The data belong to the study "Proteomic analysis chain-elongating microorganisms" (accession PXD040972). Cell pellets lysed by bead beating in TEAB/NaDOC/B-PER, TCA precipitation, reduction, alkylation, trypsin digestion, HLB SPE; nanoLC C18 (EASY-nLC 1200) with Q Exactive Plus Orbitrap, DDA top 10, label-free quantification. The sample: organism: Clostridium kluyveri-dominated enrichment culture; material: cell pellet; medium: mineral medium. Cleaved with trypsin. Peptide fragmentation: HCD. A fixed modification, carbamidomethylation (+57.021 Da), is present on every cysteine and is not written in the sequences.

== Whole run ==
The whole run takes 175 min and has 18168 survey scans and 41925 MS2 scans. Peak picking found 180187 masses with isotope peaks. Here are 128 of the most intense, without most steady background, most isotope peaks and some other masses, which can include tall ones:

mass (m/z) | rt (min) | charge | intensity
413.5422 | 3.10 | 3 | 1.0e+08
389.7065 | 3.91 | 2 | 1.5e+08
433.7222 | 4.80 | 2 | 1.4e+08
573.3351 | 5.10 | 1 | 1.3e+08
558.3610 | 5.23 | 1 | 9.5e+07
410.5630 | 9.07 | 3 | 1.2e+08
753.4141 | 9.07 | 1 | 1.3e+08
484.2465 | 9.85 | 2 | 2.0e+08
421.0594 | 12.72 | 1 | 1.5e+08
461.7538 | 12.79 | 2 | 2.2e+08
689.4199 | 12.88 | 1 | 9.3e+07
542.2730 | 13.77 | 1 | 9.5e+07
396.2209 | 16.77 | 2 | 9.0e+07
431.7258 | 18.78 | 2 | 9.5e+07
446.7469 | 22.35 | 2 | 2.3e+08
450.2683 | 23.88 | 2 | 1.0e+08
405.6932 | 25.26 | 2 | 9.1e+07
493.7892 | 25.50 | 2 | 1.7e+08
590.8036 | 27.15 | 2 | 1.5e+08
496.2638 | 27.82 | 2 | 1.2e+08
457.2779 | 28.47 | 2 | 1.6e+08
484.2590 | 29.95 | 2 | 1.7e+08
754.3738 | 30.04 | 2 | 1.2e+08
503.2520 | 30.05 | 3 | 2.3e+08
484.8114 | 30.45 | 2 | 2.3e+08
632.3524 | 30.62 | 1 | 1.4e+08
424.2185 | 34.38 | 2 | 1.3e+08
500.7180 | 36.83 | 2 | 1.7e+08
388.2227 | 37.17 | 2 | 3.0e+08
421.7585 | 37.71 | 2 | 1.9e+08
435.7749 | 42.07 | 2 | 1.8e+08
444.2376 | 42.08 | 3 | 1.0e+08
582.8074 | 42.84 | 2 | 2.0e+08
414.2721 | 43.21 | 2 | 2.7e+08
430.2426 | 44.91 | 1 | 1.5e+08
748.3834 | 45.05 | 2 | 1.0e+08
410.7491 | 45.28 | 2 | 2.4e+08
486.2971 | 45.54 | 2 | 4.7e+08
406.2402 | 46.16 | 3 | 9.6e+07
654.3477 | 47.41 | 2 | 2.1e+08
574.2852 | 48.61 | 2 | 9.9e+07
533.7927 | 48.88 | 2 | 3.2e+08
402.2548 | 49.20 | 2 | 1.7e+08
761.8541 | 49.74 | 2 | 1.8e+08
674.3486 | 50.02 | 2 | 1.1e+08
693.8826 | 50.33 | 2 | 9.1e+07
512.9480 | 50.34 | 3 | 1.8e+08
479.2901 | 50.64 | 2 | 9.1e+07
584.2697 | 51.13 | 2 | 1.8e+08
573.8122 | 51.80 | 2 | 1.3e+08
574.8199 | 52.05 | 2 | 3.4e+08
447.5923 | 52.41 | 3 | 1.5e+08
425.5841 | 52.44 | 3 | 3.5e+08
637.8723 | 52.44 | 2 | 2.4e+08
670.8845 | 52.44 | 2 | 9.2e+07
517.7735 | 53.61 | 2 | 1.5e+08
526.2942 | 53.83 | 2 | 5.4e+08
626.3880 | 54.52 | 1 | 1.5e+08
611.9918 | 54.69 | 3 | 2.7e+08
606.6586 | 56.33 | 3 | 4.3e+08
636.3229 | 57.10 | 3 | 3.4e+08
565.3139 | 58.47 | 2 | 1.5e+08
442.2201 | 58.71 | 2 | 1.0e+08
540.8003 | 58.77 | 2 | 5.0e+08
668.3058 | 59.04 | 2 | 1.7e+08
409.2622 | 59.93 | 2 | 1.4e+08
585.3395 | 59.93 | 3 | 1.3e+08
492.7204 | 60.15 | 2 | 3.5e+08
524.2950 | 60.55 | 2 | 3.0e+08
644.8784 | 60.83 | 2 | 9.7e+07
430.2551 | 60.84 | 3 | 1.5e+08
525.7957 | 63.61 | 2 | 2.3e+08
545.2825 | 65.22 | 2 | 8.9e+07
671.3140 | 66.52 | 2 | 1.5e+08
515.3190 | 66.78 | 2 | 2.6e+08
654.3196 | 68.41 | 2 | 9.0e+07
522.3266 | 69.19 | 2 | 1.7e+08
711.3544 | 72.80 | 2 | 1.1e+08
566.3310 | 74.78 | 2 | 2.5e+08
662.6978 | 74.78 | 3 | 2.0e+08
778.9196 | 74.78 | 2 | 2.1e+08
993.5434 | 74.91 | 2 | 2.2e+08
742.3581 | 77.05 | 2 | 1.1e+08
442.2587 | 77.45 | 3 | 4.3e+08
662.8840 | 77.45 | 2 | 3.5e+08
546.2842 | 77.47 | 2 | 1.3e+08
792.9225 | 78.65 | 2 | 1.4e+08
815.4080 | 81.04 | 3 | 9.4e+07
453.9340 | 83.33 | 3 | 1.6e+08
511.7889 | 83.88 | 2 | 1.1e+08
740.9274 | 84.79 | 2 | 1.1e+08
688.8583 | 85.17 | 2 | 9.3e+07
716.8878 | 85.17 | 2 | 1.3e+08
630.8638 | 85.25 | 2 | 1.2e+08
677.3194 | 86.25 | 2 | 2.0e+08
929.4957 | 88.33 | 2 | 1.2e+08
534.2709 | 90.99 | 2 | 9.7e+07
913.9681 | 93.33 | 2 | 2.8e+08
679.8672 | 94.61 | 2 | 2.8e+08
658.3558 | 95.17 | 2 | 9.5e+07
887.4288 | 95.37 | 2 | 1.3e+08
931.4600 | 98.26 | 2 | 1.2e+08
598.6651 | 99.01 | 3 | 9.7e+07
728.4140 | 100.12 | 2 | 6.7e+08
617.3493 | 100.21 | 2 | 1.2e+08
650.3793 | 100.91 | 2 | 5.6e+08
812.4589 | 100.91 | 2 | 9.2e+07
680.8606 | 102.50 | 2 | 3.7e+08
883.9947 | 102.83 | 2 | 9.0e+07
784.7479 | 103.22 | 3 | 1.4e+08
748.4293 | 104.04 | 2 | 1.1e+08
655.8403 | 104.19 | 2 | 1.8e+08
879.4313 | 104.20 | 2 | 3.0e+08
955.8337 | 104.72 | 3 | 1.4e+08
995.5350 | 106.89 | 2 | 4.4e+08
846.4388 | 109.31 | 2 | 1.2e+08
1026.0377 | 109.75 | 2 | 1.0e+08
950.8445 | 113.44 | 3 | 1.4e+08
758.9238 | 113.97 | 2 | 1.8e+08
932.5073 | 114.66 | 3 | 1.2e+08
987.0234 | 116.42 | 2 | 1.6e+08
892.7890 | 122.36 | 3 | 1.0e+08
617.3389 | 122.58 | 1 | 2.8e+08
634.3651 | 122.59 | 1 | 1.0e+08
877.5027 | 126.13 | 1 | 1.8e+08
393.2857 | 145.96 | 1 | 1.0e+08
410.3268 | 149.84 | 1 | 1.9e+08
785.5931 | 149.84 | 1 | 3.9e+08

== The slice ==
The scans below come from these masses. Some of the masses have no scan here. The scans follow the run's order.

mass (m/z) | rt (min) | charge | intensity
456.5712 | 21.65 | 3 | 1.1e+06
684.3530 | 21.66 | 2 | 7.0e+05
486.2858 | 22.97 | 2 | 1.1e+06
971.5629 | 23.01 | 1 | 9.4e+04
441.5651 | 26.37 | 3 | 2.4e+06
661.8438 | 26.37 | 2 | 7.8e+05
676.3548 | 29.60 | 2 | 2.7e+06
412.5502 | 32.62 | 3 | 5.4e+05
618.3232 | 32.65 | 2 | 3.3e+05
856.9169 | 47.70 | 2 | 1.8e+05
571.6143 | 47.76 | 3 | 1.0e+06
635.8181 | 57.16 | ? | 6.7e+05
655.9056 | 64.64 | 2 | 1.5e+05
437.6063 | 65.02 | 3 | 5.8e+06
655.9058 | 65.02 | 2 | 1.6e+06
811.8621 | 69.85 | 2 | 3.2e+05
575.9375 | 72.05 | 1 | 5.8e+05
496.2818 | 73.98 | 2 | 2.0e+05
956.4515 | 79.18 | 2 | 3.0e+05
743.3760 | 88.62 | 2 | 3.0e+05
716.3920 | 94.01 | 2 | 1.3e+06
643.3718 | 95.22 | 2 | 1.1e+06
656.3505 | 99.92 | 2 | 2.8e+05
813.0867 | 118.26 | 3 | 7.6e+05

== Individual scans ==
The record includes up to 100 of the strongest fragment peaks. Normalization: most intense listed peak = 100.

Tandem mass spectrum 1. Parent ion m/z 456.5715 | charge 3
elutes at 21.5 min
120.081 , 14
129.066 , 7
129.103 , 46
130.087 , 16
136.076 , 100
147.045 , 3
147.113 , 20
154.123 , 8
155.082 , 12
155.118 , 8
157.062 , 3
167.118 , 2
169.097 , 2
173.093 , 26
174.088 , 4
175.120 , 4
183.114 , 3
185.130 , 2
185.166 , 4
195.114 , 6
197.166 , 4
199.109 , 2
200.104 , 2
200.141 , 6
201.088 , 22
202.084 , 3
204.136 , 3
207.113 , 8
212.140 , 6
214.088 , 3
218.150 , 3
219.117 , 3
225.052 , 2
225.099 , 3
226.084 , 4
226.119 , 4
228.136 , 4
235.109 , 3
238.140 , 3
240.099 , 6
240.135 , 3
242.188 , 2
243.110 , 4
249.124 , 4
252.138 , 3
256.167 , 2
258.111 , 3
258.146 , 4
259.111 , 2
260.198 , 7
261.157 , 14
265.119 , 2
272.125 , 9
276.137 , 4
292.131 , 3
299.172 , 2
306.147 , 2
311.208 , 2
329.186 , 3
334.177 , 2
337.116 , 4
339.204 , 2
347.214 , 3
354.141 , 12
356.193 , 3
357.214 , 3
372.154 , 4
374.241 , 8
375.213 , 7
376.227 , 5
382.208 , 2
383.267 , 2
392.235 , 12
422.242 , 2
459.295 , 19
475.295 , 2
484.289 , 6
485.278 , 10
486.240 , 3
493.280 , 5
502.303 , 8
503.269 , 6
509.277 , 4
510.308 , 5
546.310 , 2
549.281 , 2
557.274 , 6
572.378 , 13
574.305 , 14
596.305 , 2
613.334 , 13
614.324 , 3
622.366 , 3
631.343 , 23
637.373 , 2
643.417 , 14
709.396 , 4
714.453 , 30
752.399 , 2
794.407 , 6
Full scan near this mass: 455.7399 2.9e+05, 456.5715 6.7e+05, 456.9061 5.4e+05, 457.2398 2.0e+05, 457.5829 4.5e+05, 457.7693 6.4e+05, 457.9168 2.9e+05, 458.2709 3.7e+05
Best candidate: KM[Oxidation]VQAYEQNLK
Posterior probability: 99%
Interpreted peaks: {"129.103": "y1-H2O", "130.087": "y1-NH3", "136.076": "immonium Y", "147.113": "y1", "212.140": "b2-CH4SO", "242.188": "y2-H2O", "252.138": "b4++", "259.111": "b2-NH3", "260.198": "y2", "276.137": "b2", "299.172": "int VQA", "311.208": "b3-CH4SO", "347.214": "a3", "354.141": "int EQN-H2O", "356.193": "int QNL", "357.214": "y3-NH3", "372.154": "int EQN", "374.241": "y3", "375.213": "b3", "484.289": "y4-H2O", "485.278": "y4-NH3", "486.240": "b4-NH3", "502.303": "y4", "503.269": "b4", "510.308": "b5-CH4SO", "546.310": "a5", "557.274": "b5-NH3", "574.305": "b5", "613.334": "y5-H2O", "614.324": "y5-NH3", "631.343": "y5", "794.407": "y6"}

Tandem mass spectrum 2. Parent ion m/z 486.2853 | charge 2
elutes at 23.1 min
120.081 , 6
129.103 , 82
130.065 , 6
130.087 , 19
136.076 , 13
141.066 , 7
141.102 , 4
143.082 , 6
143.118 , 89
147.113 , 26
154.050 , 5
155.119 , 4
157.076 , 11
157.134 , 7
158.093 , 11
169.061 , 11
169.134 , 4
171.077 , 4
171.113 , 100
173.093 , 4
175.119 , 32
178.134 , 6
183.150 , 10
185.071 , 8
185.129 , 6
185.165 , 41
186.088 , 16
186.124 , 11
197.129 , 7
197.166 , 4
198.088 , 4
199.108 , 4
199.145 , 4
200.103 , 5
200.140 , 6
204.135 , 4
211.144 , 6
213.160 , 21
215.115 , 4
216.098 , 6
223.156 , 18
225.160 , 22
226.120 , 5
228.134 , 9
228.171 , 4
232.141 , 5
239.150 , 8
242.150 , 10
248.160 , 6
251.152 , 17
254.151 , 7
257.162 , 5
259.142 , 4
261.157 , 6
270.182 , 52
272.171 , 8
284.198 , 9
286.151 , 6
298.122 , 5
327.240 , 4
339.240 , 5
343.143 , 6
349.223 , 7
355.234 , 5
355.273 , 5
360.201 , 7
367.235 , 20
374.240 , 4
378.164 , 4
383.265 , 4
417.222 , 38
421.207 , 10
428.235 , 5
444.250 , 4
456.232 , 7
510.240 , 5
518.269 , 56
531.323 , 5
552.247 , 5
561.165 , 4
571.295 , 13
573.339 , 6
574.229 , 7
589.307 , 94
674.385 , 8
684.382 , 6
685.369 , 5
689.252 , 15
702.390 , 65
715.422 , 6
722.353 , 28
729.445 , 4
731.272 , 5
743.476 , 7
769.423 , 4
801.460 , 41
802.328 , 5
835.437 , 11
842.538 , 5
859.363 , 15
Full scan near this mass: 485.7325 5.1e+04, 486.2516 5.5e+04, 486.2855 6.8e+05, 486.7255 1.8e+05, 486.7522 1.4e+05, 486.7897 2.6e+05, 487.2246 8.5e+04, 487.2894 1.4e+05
Best candidate: AVVLATGGAGR
Posterior probability: 99%
Interpreted peaks: {"143.118": "a2", "157.134": "int LA-CO", "158.093": "y1-NH3", "171.113": "b2", "173.093": "int AT", "175.119": "y1", "185.129": "int LA", "185.165": "int VL-CO", "186.088": "int GGA", "198.088": "int TGG-H2O", "199.145": "int VV", "213.160": "int VL", "215.115": "y2-NH3", "216.098": "int TGG", "232.141": "y2", "270.182": "b3", "284.198": "int VLA", "286.151": "y3-NH3", "355.273": "a4", "360.201": "y4", "383.265": "b4", "417.222": "y5", "518.269": "y6", "571.295": "y7-H2O", "589.307": "y7", "684.382": "y8-H2O", "685.369": "y8-NH3", "702.390": "y8", "801.460": "y9"}

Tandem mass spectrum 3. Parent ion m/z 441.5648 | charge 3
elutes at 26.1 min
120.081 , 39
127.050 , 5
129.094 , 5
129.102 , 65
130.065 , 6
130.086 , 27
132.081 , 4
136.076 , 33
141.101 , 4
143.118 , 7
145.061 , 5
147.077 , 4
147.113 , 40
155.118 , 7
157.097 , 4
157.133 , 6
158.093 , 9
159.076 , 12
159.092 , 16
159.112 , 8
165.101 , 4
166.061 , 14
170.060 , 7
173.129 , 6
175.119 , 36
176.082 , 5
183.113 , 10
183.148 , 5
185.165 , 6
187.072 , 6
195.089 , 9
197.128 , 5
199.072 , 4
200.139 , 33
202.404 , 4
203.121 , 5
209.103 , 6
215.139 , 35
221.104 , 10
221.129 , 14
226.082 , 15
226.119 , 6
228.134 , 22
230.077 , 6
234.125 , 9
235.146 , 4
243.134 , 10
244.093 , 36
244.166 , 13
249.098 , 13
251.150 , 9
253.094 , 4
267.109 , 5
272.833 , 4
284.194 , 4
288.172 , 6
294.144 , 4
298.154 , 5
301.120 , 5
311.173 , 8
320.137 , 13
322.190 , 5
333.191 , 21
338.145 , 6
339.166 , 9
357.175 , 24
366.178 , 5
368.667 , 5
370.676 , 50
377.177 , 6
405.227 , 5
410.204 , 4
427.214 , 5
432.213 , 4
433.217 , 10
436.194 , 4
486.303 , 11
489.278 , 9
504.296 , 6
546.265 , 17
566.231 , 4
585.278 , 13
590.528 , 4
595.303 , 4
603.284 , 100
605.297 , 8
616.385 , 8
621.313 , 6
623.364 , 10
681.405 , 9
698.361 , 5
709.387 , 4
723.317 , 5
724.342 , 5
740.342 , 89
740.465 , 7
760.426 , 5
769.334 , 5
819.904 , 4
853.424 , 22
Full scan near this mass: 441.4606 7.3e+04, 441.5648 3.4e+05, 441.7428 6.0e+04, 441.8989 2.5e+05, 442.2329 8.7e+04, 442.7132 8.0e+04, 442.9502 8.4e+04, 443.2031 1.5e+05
Best candidate: IENLIHGGGQER
Posterior probability: 99%
Interpreted peaks: {"158.093": "y1-NH3", "175.119": "y1", "215.139": "a2", "243.134": "b2", "339.166": "b3-H2O", "357.175": "b3", "370.676": "y7++", "427.214": "y8++", "432.213": "y3", "546.265": "y5", "585.278": "y6-H2O", "603.284": "y6", "605.297": "y11++", "723.317": "y7-NH3", "740.342": "y7", "853.424": "y8"}

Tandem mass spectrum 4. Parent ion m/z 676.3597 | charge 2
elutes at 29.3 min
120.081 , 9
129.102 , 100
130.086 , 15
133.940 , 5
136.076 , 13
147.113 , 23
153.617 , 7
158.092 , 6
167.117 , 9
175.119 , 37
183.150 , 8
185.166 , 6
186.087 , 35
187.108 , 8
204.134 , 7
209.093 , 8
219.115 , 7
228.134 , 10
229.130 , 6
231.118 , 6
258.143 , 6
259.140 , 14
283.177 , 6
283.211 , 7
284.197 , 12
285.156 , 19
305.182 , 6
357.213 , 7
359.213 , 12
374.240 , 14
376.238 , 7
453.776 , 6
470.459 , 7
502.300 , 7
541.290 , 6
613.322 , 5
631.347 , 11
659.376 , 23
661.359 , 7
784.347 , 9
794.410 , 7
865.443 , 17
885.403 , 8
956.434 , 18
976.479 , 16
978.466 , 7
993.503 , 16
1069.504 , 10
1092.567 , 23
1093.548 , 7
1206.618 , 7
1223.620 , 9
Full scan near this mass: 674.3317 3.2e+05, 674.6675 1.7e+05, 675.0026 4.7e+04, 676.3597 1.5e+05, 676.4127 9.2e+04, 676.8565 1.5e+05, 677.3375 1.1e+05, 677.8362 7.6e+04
Against scan 1, the neutral mass is about 15.99 Da lighter. The peaks in common include scan 1's y1, y3, y4, y5 and y6.
Best candidate: KMVQAYEQNLK
Posterior probability: 90%
Interpreted peaks: {"129.102": "y1-H2O", "130.086": "y1-NH3", "136.076": "immonium Y", "147.113": "y1", "357.213": "y3-NH3", "359.213": "b3", "374.240": "y3", "502.300": "y4", "541.290": "b5-NH3", "613.322": "y5-H2O", "631.347": "y5", "794.410": "y6", "865.443": "y7", "976.479": "y8-NH3", "978.466": "b8", "993.503": "y8", "1092.567": "y9", "1223.620": "y10"}

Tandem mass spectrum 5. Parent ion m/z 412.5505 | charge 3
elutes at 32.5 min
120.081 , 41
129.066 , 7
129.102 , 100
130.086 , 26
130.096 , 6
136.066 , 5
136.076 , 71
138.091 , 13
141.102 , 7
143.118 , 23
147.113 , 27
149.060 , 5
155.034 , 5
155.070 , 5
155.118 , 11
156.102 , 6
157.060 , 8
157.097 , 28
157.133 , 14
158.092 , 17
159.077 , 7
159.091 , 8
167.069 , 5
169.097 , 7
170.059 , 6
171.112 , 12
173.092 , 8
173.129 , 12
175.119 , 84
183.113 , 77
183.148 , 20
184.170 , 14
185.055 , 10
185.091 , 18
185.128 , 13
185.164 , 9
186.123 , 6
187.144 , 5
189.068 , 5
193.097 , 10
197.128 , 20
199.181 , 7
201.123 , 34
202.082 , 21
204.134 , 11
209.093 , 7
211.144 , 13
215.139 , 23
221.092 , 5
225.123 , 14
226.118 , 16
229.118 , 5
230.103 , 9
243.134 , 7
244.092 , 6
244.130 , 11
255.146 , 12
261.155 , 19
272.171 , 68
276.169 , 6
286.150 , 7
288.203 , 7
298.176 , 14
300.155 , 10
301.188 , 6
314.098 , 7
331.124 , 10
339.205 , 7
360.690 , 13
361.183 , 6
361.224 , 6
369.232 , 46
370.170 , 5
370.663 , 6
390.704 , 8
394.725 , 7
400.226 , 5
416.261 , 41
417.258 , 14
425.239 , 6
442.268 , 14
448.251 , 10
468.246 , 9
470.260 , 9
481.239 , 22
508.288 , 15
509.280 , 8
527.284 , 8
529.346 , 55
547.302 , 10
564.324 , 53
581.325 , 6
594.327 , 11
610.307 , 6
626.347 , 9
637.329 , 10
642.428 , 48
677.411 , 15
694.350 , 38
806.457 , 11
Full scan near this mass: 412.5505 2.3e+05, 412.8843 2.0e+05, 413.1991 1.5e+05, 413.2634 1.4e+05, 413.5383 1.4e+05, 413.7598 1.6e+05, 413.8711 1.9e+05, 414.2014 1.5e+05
Best candidate: EVSNEIFNKR
Posterior probability: 99%
Interpreted peaks: {"120.081": "immonium F", "158.092": "y1-NH3", "175.119": "y1", "201.123": "a2", "229.118": "b2", "339.205": "y5++", "394.725": "y6-H2O++", "400.226": "y3-NH3", "417.258": "y3", "547.302": "y4-NH3", "564.324": "y4", "677.411": "y5", "806.457": "y6"}

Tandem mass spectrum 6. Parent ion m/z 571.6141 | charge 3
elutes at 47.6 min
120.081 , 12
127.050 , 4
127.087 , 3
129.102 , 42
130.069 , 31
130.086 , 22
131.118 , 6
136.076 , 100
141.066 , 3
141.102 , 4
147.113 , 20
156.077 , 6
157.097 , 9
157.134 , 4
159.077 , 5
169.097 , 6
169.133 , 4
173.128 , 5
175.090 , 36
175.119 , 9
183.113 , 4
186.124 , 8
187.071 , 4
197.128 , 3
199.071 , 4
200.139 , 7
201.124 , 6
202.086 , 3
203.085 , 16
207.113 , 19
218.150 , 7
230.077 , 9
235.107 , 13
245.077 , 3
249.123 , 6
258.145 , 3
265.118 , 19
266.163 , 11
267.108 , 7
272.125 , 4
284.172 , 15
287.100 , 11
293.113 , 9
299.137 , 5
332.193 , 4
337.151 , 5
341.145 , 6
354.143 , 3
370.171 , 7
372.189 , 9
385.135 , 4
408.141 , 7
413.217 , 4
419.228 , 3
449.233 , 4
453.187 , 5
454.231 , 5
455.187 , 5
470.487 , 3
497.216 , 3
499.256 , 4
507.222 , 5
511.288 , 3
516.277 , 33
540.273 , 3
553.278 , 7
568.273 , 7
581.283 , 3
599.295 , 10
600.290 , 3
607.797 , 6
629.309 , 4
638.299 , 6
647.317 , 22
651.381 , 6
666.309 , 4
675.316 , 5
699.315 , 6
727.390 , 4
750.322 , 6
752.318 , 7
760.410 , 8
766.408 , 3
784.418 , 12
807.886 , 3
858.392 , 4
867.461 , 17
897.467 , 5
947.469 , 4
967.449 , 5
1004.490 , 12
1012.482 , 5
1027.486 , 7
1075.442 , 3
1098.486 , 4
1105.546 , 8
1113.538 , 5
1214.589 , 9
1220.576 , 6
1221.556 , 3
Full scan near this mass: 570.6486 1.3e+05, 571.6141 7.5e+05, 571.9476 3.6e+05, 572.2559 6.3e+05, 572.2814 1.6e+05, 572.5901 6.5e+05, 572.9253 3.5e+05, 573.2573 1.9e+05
Best candidate: VGDNITTDHIMPSNAK
Posterior probability: 99%
Interpreted peaks: {"129.102": "a2", "130.086": "y1-NH3", "147.113": "y1", "157.097": "b2", "200.139": "y2-H2O", "201.124": "y2-NH3", "218.150": "y2", "272.125": "b3", "287.100": "int GDN", "299.137": "int PSN", "332.193": "y3", "354.143": "int TDH", "370.171": "int PSNA", "372.189": "y7-NH3++", "419.228": "y4", "449.233": "y8++", "455.187": "int TTDH", "497.216": "int DHIM", "499.256": "b5", "516.277": "y5", "600.290": "b6", "607.797": "y11++", "629.309": "y6-H2O", "647.317": "y6", "760.410": "y7", "897.467": "y8", "1012.482": "y9", "1113.538": "y10", "1214.589": "y11"}

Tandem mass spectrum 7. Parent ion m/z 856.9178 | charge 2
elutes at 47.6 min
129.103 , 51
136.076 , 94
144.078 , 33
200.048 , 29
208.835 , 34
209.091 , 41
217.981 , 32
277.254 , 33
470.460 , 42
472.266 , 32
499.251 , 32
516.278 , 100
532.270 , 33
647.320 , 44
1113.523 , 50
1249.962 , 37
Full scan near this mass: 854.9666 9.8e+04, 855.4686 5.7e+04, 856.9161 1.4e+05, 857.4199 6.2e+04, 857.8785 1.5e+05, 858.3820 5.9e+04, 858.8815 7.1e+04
The same neutral mass as scan 6, at another charge and at about the same time. The peaks in common include that scan's b5, y5, y6 and y10.
Best candidate: VGDNITTDHIMPSNAK
Posterior probability: 90%
Interpreted peaks: {"129.103": "a2", "499.251": "b5", "516.278": "y5", "647.320": "y6", "1113.523": "y10"}

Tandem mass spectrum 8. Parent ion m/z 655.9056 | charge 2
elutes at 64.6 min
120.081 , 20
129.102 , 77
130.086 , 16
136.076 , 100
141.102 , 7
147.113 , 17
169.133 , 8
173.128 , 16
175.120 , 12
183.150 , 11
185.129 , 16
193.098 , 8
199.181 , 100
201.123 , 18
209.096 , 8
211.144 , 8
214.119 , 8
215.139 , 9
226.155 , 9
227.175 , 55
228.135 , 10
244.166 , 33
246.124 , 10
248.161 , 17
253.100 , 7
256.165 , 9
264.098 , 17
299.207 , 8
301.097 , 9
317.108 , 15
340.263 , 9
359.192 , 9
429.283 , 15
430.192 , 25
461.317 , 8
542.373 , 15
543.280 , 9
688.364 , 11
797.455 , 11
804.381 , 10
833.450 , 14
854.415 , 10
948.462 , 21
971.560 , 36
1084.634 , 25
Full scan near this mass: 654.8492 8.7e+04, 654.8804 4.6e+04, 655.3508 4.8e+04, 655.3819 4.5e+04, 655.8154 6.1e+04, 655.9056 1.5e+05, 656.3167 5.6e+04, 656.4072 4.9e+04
Best candidate: LIISNDILGKPK
Posterior probability: 99%
Interpreted peaks: {"129.102": "y1-H2O", "130.086": "y1-NH3", "147.113": "y1", "199.181": "a2", "226.155": "y2-H2O", "227.175": "b2", "244.166": "y2", "299.207": "int LGK", "317.108": "int SND", "340.263": "b3", "429.283": "y4", "430.192": "int ISND", "542.373": "y5", "971.560": "y9", "1084.634": "y10"}

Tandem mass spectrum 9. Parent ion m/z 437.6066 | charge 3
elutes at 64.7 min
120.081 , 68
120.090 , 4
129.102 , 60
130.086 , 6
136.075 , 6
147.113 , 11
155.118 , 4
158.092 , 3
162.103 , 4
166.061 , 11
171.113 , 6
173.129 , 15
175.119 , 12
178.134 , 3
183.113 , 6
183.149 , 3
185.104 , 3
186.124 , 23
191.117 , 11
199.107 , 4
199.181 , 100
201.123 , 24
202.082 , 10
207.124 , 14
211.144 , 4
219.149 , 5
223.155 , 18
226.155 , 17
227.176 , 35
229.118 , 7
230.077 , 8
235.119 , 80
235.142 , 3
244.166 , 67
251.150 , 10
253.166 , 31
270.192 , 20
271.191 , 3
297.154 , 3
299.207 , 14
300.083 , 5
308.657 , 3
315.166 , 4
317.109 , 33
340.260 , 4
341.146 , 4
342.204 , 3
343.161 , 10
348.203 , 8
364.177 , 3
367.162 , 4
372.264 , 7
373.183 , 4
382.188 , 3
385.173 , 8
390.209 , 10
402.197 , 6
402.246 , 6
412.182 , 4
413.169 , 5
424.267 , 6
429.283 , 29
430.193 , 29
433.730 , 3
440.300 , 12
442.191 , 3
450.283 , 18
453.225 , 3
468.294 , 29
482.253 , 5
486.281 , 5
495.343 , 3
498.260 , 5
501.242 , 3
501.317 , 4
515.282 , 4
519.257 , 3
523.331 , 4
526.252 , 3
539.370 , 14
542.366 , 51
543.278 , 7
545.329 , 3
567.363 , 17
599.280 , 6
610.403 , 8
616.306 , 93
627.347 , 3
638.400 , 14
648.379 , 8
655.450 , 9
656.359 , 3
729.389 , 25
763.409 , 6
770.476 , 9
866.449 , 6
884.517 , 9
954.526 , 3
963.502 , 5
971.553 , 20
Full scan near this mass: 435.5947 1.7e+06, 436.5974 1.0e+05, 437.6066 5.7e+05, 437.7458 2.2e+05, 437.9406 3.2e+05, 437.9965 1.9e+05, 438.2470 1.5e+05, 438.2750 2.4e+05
The same neutral mass as scan 8, in a different charge state and at about the same time. The peaks in common include that scan's b2, b3, y1, y2, y4, y5 and y9.
Best candidate: LIISNDILGKPK
Posterior probability: 99%
Interpreted peaks: {"129.102": "y1-H2O", "130.086": "y1-NH3", "147.113": "y1", "199.181": "a2", "226.155": "y2-H2O", "227.176": "b2", "244.166": "y2", "297.154": "int ISN-H2O", "299.207": "int LGK", "315.166": "int ISN", "317.109": "int SND", "340.260": "b3", "342.204": "int DIL", "343.161": "int NDI", "372.264": "y3", "429.283": "y4", "430.193": "int ISND", "486.281": "y9++", "523.331": "b5-H2O", "542.366": "y5", "655.450": "y6", "656.359": "b6", "770.476": "y7", "884.517": "y8", "954.526": "y9-NH3", "971.553": "y9"}

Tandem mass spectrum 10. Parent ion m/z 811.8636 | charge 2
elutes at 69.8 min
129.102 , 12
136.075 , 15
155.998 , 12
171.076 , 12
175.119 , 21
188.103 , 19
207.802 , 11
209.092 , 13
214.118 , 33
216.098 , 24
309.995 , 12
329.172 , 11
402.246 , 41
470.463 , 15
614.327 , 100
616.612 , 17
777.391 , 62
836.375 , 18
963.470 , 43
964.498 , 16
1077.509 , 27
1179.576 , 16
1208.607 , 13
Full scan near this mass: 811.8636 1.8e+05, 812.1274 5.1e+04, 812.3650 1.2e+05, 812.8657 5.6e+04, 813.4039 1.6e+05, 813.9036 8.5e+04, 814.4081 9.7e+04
Best candidate: NTNDTNWYPDNIR
Posterior probability: 99%
Interpreted peaks: {"136.075": "immonium Y", "175.119": "y1", "188.103": "a2", "216.098": "b2", "402.246": "y3", "614.327": "y5", "777.391": "y6", "963.470": "y7", "1077.509": "y8"}

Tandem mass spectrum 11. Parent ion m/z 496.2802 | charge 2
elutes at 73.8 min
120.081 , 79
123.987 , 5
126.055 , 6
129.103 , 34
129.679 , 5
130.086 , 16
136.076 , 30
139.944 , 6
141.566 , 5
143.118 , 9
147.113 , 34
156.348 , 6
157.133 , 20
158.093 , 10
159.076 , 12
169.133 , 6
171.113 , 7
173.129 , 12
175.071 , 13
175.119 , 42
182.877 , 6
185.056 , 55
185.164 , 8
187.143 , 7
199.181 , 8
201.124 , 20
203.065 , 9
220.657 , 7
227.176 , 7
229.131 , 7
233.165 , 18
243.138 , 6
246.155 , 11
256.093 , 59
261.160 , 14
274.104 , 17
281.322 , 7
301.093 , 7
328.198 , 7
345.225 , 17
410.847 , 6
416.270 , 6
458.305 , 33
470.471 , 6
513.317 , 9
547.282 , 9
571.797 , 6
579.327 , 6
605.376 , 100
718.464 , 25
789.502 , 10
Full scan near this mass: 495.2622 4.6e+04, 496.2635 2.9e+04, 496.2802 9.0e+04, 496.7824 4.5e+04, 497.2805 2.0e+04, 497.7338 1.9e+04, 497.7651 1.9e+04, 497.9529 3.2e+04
Best candidate: DSALFIVAR
Posterior probability: 99%
Interpreted peaks: {"120.081": "immonium F", "143.118": "int VA-CO", "158.093": "y1-NH3", "159.076": "int SA", "171.113": "int VA", "175.071": "a2", "175.119": "y1", "185.056": "b2-H2O", "203.065": "b2", "229.131": "y2-NH3", "233.165": "int LF-CO", "246.155": "y2", "256.093": "b3-H2O", "261.160": "int LF", "274.104": "b3", "328.198": "y3-NH3", "345.225": "y3", "458.305": "y4", "605.376": "y5", "718.464": "y6", "789.502": "y7"}

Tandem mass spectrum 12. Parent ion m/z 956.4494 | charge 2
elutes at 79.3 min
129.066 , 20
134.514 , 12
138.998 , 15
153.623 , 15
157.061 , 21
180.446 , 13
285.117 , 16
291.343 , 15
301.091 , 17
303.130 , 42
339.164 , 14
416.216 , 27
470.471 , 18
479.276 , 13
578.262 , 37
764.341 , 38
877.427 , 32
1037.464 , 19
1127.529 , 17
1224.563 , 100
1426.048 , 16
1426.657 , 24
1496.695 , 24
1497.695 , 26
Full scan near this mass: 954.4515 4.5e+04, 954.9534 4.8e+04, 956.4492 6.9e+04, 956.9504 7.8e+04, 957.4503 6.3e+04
Best candidate: SSQIASNPSYIWCSSPK
Posterior probability: 90%
Interpreted peaks: {"157.061": "b2-H2O", "285.117": "b3-H2O", "303.130": "b3", "416.216": "b4", "578.262": "y5", "764.341": "y6", "877.427": "y7", "1127.529": "y9", "1224.563": "y10", "1496.695": "y13", "1497.695": "y13 isotope"}

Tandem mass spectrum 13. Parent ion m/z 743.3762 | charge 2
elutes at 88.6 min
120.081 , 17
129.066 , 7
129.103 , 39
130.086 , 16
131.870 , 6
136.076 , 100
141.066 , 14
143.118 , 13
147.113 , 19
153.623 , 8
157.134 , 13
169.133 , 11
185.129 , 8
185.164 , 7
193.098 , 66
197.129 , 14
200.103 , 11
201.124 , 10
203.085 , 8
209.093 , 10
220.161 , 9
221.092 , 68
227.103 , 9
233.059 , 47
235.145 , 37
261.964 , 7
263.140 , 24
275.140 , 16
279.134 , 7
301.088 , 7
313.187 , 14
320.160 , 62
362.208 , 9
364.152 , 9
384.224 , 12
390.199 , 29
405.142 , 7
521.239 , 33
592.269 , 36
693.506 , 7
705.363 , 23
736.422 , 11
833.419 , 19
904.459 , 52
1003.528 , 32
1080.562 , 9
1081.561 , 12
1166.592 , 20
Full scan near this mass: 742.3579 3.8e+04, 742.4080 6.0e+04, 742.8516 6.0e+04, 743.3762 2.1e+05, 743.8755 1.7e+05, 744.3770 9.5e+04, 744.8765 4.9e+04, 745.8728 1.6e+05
Best candidate: GYVYVAQIAMGADK
Posterior probability: 99%
Interpreted peaks: {"129.066": "int GA", "129.103": "y1-H2O", "130.086": "y1-NH3", "136.076": "immonium Y", "147.113": "y1", "157.134": "int IA-CO", "185.129": "int IA", "193.098": "a2", "200.103": "int AQ", "203.085": "b2-H2O", "221.092": "b2", "235.145": "int YV-CO", "263.140": "int YV", "313.187": "int AQI", "320.160": "b3", "362.208": "int VYV", "384.224": "int AQIA", "390.199": "y4", "521.239": "y5", "705.363": "y7", "833.419": "y8", "904.459": "y9", "1003.528": "y10", "1166.592": "y11"}

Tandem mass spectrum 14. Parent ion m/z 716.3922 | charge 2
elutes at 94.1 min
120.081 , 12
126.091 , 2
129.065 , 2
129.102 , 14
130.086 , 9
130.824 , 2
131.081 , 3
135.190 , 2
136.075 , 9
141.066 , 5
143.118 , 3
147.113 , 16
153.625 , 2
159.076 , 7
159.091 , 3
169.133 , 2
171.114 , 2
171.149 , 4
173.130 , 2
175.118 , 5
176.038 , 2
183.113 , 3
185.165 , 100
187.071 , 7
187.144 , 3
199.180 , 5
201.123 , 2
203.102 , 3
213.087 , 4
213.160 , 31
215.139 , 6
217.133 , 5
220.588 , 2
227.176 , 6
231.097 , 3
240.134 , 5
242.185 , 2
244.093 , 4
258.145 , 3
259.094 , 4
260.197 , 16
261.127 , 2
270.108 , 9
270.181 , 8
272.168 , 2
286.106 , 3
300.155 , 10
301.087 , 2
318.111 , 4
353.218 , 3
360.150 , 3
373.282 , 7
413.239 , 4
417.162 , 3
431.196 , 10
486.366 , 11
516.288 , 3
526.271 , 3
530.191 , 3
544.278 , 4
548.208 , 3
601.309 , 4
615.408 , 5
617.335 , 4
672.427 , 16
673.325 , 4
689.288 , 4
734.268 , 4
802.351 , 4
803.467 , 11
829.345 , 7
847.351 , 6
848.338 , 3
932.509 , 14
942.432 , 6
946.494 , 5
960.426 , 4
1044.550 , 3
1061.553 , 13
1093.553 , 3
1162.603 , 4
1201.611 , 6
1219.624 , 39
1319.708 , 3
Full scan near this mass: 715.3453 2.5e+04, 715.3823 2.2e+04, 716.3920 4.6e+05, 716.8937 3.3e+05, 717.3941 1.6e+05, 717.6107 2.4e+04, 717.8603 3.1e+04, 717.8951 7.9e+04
Best candidate: IVGTEEMGELIIK
Posterior probability: 99%
Interpreted peaks: {"129.102": "y1-H2O", "130.086": "y1-NH3", "131.081": "int GT-CO", "141.066": "int GT-H2O", "147.113": "y1", "159.076": "int GT", "185.165": "a2", "187.071": "int GE", "199.180": "int LI-CO", "203.102": "int TE-CO", "213.087": "int TE-H2O", "213.160": "b2", "227.176": "int LI", "231.097": "int TE", "240.134": "int VGT-H2O", "242.185": "a3", "258.145": "int VGT", "259.094": "int EE", "260.197": "y2", "270.181": "b3", "300.155": "int GEL", "318.111": "int EMG", "353.218": "b4-H2O", "373.282": "y3", "413.239": "int GELI", "417.162": "int GTEE", "431.196": "int MGEL", "486.366": "y4", "601.309": "y11-H2O++", "615.408": "y5", "672.427": "y6", "803.467": "y7", "932.509": "y8", "1061.553": "y9", "1162.603": "y10", "1201.611": "y11-H2O", "1219.624": "y11"}

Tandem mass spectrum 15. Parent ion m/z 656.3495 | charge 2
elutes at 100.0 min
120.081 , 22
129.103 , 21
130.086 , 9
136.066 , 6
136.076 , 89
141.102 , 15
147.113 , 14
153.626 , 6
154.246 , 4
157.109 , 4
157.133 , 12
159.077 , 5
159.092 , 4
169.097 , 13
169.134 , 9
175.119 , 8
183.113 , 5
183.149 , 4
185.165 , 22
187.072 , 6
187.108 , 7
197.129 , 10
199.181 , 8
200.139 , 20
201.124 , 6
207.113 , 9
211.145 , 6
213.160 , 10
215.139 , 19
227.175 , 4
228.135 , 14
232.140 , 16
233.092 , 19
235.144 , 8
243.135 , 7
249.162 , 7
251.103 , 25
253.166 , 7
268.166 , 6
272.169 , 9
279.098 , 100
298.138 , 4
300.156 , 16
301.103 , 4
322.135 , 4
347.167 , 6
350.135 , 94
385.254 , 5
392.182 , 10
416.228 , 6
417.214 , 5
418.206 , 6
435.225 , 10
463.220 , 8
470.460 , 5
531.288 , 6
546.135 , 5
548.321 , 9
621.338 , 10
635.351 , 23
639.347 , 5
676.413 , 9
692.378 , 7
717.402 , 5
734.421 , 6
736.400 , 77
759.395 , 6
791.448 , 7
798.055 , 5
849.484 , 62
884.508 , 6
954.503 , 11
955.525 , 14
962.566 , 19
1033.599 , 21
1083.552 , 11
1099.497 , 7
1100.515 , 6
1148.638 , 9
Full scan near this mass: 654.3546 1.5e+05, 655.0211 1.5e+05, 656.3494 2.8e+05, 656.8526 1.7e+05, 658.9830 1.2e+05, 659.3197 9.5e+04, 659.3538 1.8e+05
Best candidate: YDALITSYLRP
Posterior probability: 99%
Interpreted peaks: {"136.076": "immonium Y", "159.077": "int DA-CO", "187.072": "int DA", "197.129": "int IT-H2O", "199.181": "int LI-CO", "215.139": "int IT", "227.175": "int LI", "251.103": "a2", "272.169": "y2", "279.098": "b2", "300.156": "int DAL", "322.135": "a3", "350.135": "b3", "385.254": "y3", "435.225": "a4", "463.220": "b4", "531.288": "y4-NH3", "548.321": "y4", "635.351": "y5", "736.400": "y6", "849.484": "y7", "962.566": "y8", "1033.599": "y9", "1148.638": "y10"}

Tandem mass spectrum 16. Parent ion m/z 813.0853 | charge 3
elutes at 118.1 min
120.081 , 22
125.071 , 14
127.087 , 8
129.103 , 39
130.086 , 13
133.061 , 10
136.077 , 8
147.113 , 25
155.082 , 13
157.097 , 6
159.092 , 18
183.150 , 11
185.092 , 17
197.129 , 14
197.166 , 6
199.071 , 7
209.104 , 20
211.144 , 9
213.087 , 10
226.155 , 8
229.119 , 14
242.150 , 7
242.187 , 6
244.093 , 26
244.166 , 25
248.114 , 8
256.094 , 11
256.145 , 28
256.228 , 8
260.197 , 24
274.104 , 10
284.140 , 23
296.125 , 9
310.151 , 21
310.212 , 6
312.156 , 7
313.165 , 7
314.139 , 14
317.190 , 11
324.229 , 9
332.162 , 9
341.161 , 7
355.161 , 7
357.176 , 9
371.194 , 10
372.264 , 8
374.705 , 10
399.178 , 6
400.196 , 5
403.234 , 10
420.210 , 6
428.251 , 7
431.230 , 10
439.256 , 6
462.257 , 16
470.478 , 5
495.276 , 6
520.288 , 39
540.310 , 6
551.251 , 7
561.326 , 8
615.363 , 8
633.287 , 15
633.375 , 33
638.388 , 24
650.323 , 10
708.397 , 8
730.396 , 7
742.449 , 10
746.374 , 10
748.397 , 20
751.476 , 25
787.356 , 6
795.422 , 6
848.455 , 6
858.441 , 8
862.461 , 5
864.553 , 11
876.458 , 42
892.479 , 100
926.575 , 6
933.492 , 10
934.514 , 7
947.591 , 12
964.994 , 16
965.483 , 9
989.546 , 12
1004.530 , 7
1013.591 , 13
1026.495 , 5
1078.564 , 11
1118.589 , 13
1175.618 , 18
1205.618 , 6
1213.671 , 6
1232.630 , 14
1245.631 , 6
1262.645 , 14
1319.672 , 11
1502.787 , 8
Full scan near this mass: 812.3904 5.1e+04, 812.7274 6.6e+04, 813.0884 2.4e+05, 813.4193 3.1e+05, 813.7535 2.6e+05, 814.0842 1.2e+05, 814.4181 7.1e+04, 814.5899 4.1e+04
Best candidate: HATPLLDQLESGPWPSFVSDIK
Posterior probability: 99%
Interpreted peaks: {"120.081": "immonium F", "127.087": "int GP-CO", "129.103": "y1-H2O", "130.086": "y1-NH3", "147.113": "y1", "155.082": "int GP", "157.097": "int PS-CO", "159.092": "immonium W", "183.150": "int PL-CO", "185.092": "int PS", "209.104": "b2", "211.144": "int PL", "229.119": "int LD", "242.150": "int QL", "242.187": "y2-H2O", "244.093": "int DQ", "256.094": "int ESG-H2O", "256.145": "int PW-CO", "260.197": "y2", "274.104": "int ESG", "284.140": "int PW", "310.151": "b3", "317.190": "b6++", "324.229": "int PLL", "332.162": "int PSF", "341.161": "int GPW", "357.176": "int LDQ", "371.194": "int QLE", "374.705": "b7++", "431.230": "int PSFV", "439.256": "int PLLD", "462.257": "y4", "495.276": "b9++", "520.288": "b5", "561.326": "y5", "615.363": "b6-H2O", "633.287": "int PSFVSD", "633.375": "b6", "708.397": "y6", "730.396": "b7-H2O", "748.397": "b7", "795.422": "y7", "858.441": "b8-H2O", "876.458": "b8", "892.479": "y8", "989.546": "b9", "1078.564": "y9", "1118.589": "b10", "1175.618": "y10", "1205.618": "b11", "1232.630": "y11", "1262.645": "b12", "1319.672": "y12"}

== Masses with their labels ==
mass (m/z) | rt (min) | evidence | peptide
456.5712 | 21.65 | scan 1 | KM[Oxidation]VQAYEQNLK
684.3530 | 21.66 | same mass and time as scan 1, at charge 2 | KM[Oxidation]VQAYEQNLK
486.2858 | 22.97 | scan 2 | AVVLATGGAGR
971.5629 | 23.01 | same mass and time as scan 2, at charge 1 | AVVLATGGAGR
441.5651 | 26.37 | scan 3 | IENLIHGGGQER
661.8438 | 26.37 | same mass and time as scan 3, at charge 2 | IENLIHGGGQER
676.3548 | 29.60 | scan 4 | KMVQAYEQNLK
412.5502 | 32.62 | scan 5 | EVSNEIFNKR
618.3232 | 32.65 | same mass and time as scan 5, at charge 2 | EVSNEIFNKR
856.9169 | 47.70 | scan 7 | VGDNITTDHIMPSNAK
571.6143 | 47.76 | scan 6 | VGDNITTDHIMPSNAK
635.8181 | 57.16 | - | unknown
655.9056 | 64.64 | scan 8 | LIISNDILGKPK
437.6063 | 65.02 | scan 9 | LIISNDILGKPK
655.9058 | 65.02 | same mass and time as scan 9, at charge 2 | LIISNDILGKPK
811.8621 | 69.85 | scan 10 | NTNDTNWYPDNIR
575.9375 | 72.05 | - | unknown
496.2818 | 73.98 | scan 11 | DSALFIVAR
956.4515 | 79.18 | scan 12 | SSQIASNPSYIWCSSPK
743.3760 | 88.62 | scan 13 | GYVYVAQIAMGADK
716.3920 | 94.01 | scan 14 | IVGTEEMGELIIK
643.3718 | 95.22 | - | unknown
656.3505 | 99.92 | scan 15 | YDALITSYLRP
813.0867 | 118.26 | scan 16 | HATPLLDQLESGPWPSFVSDIK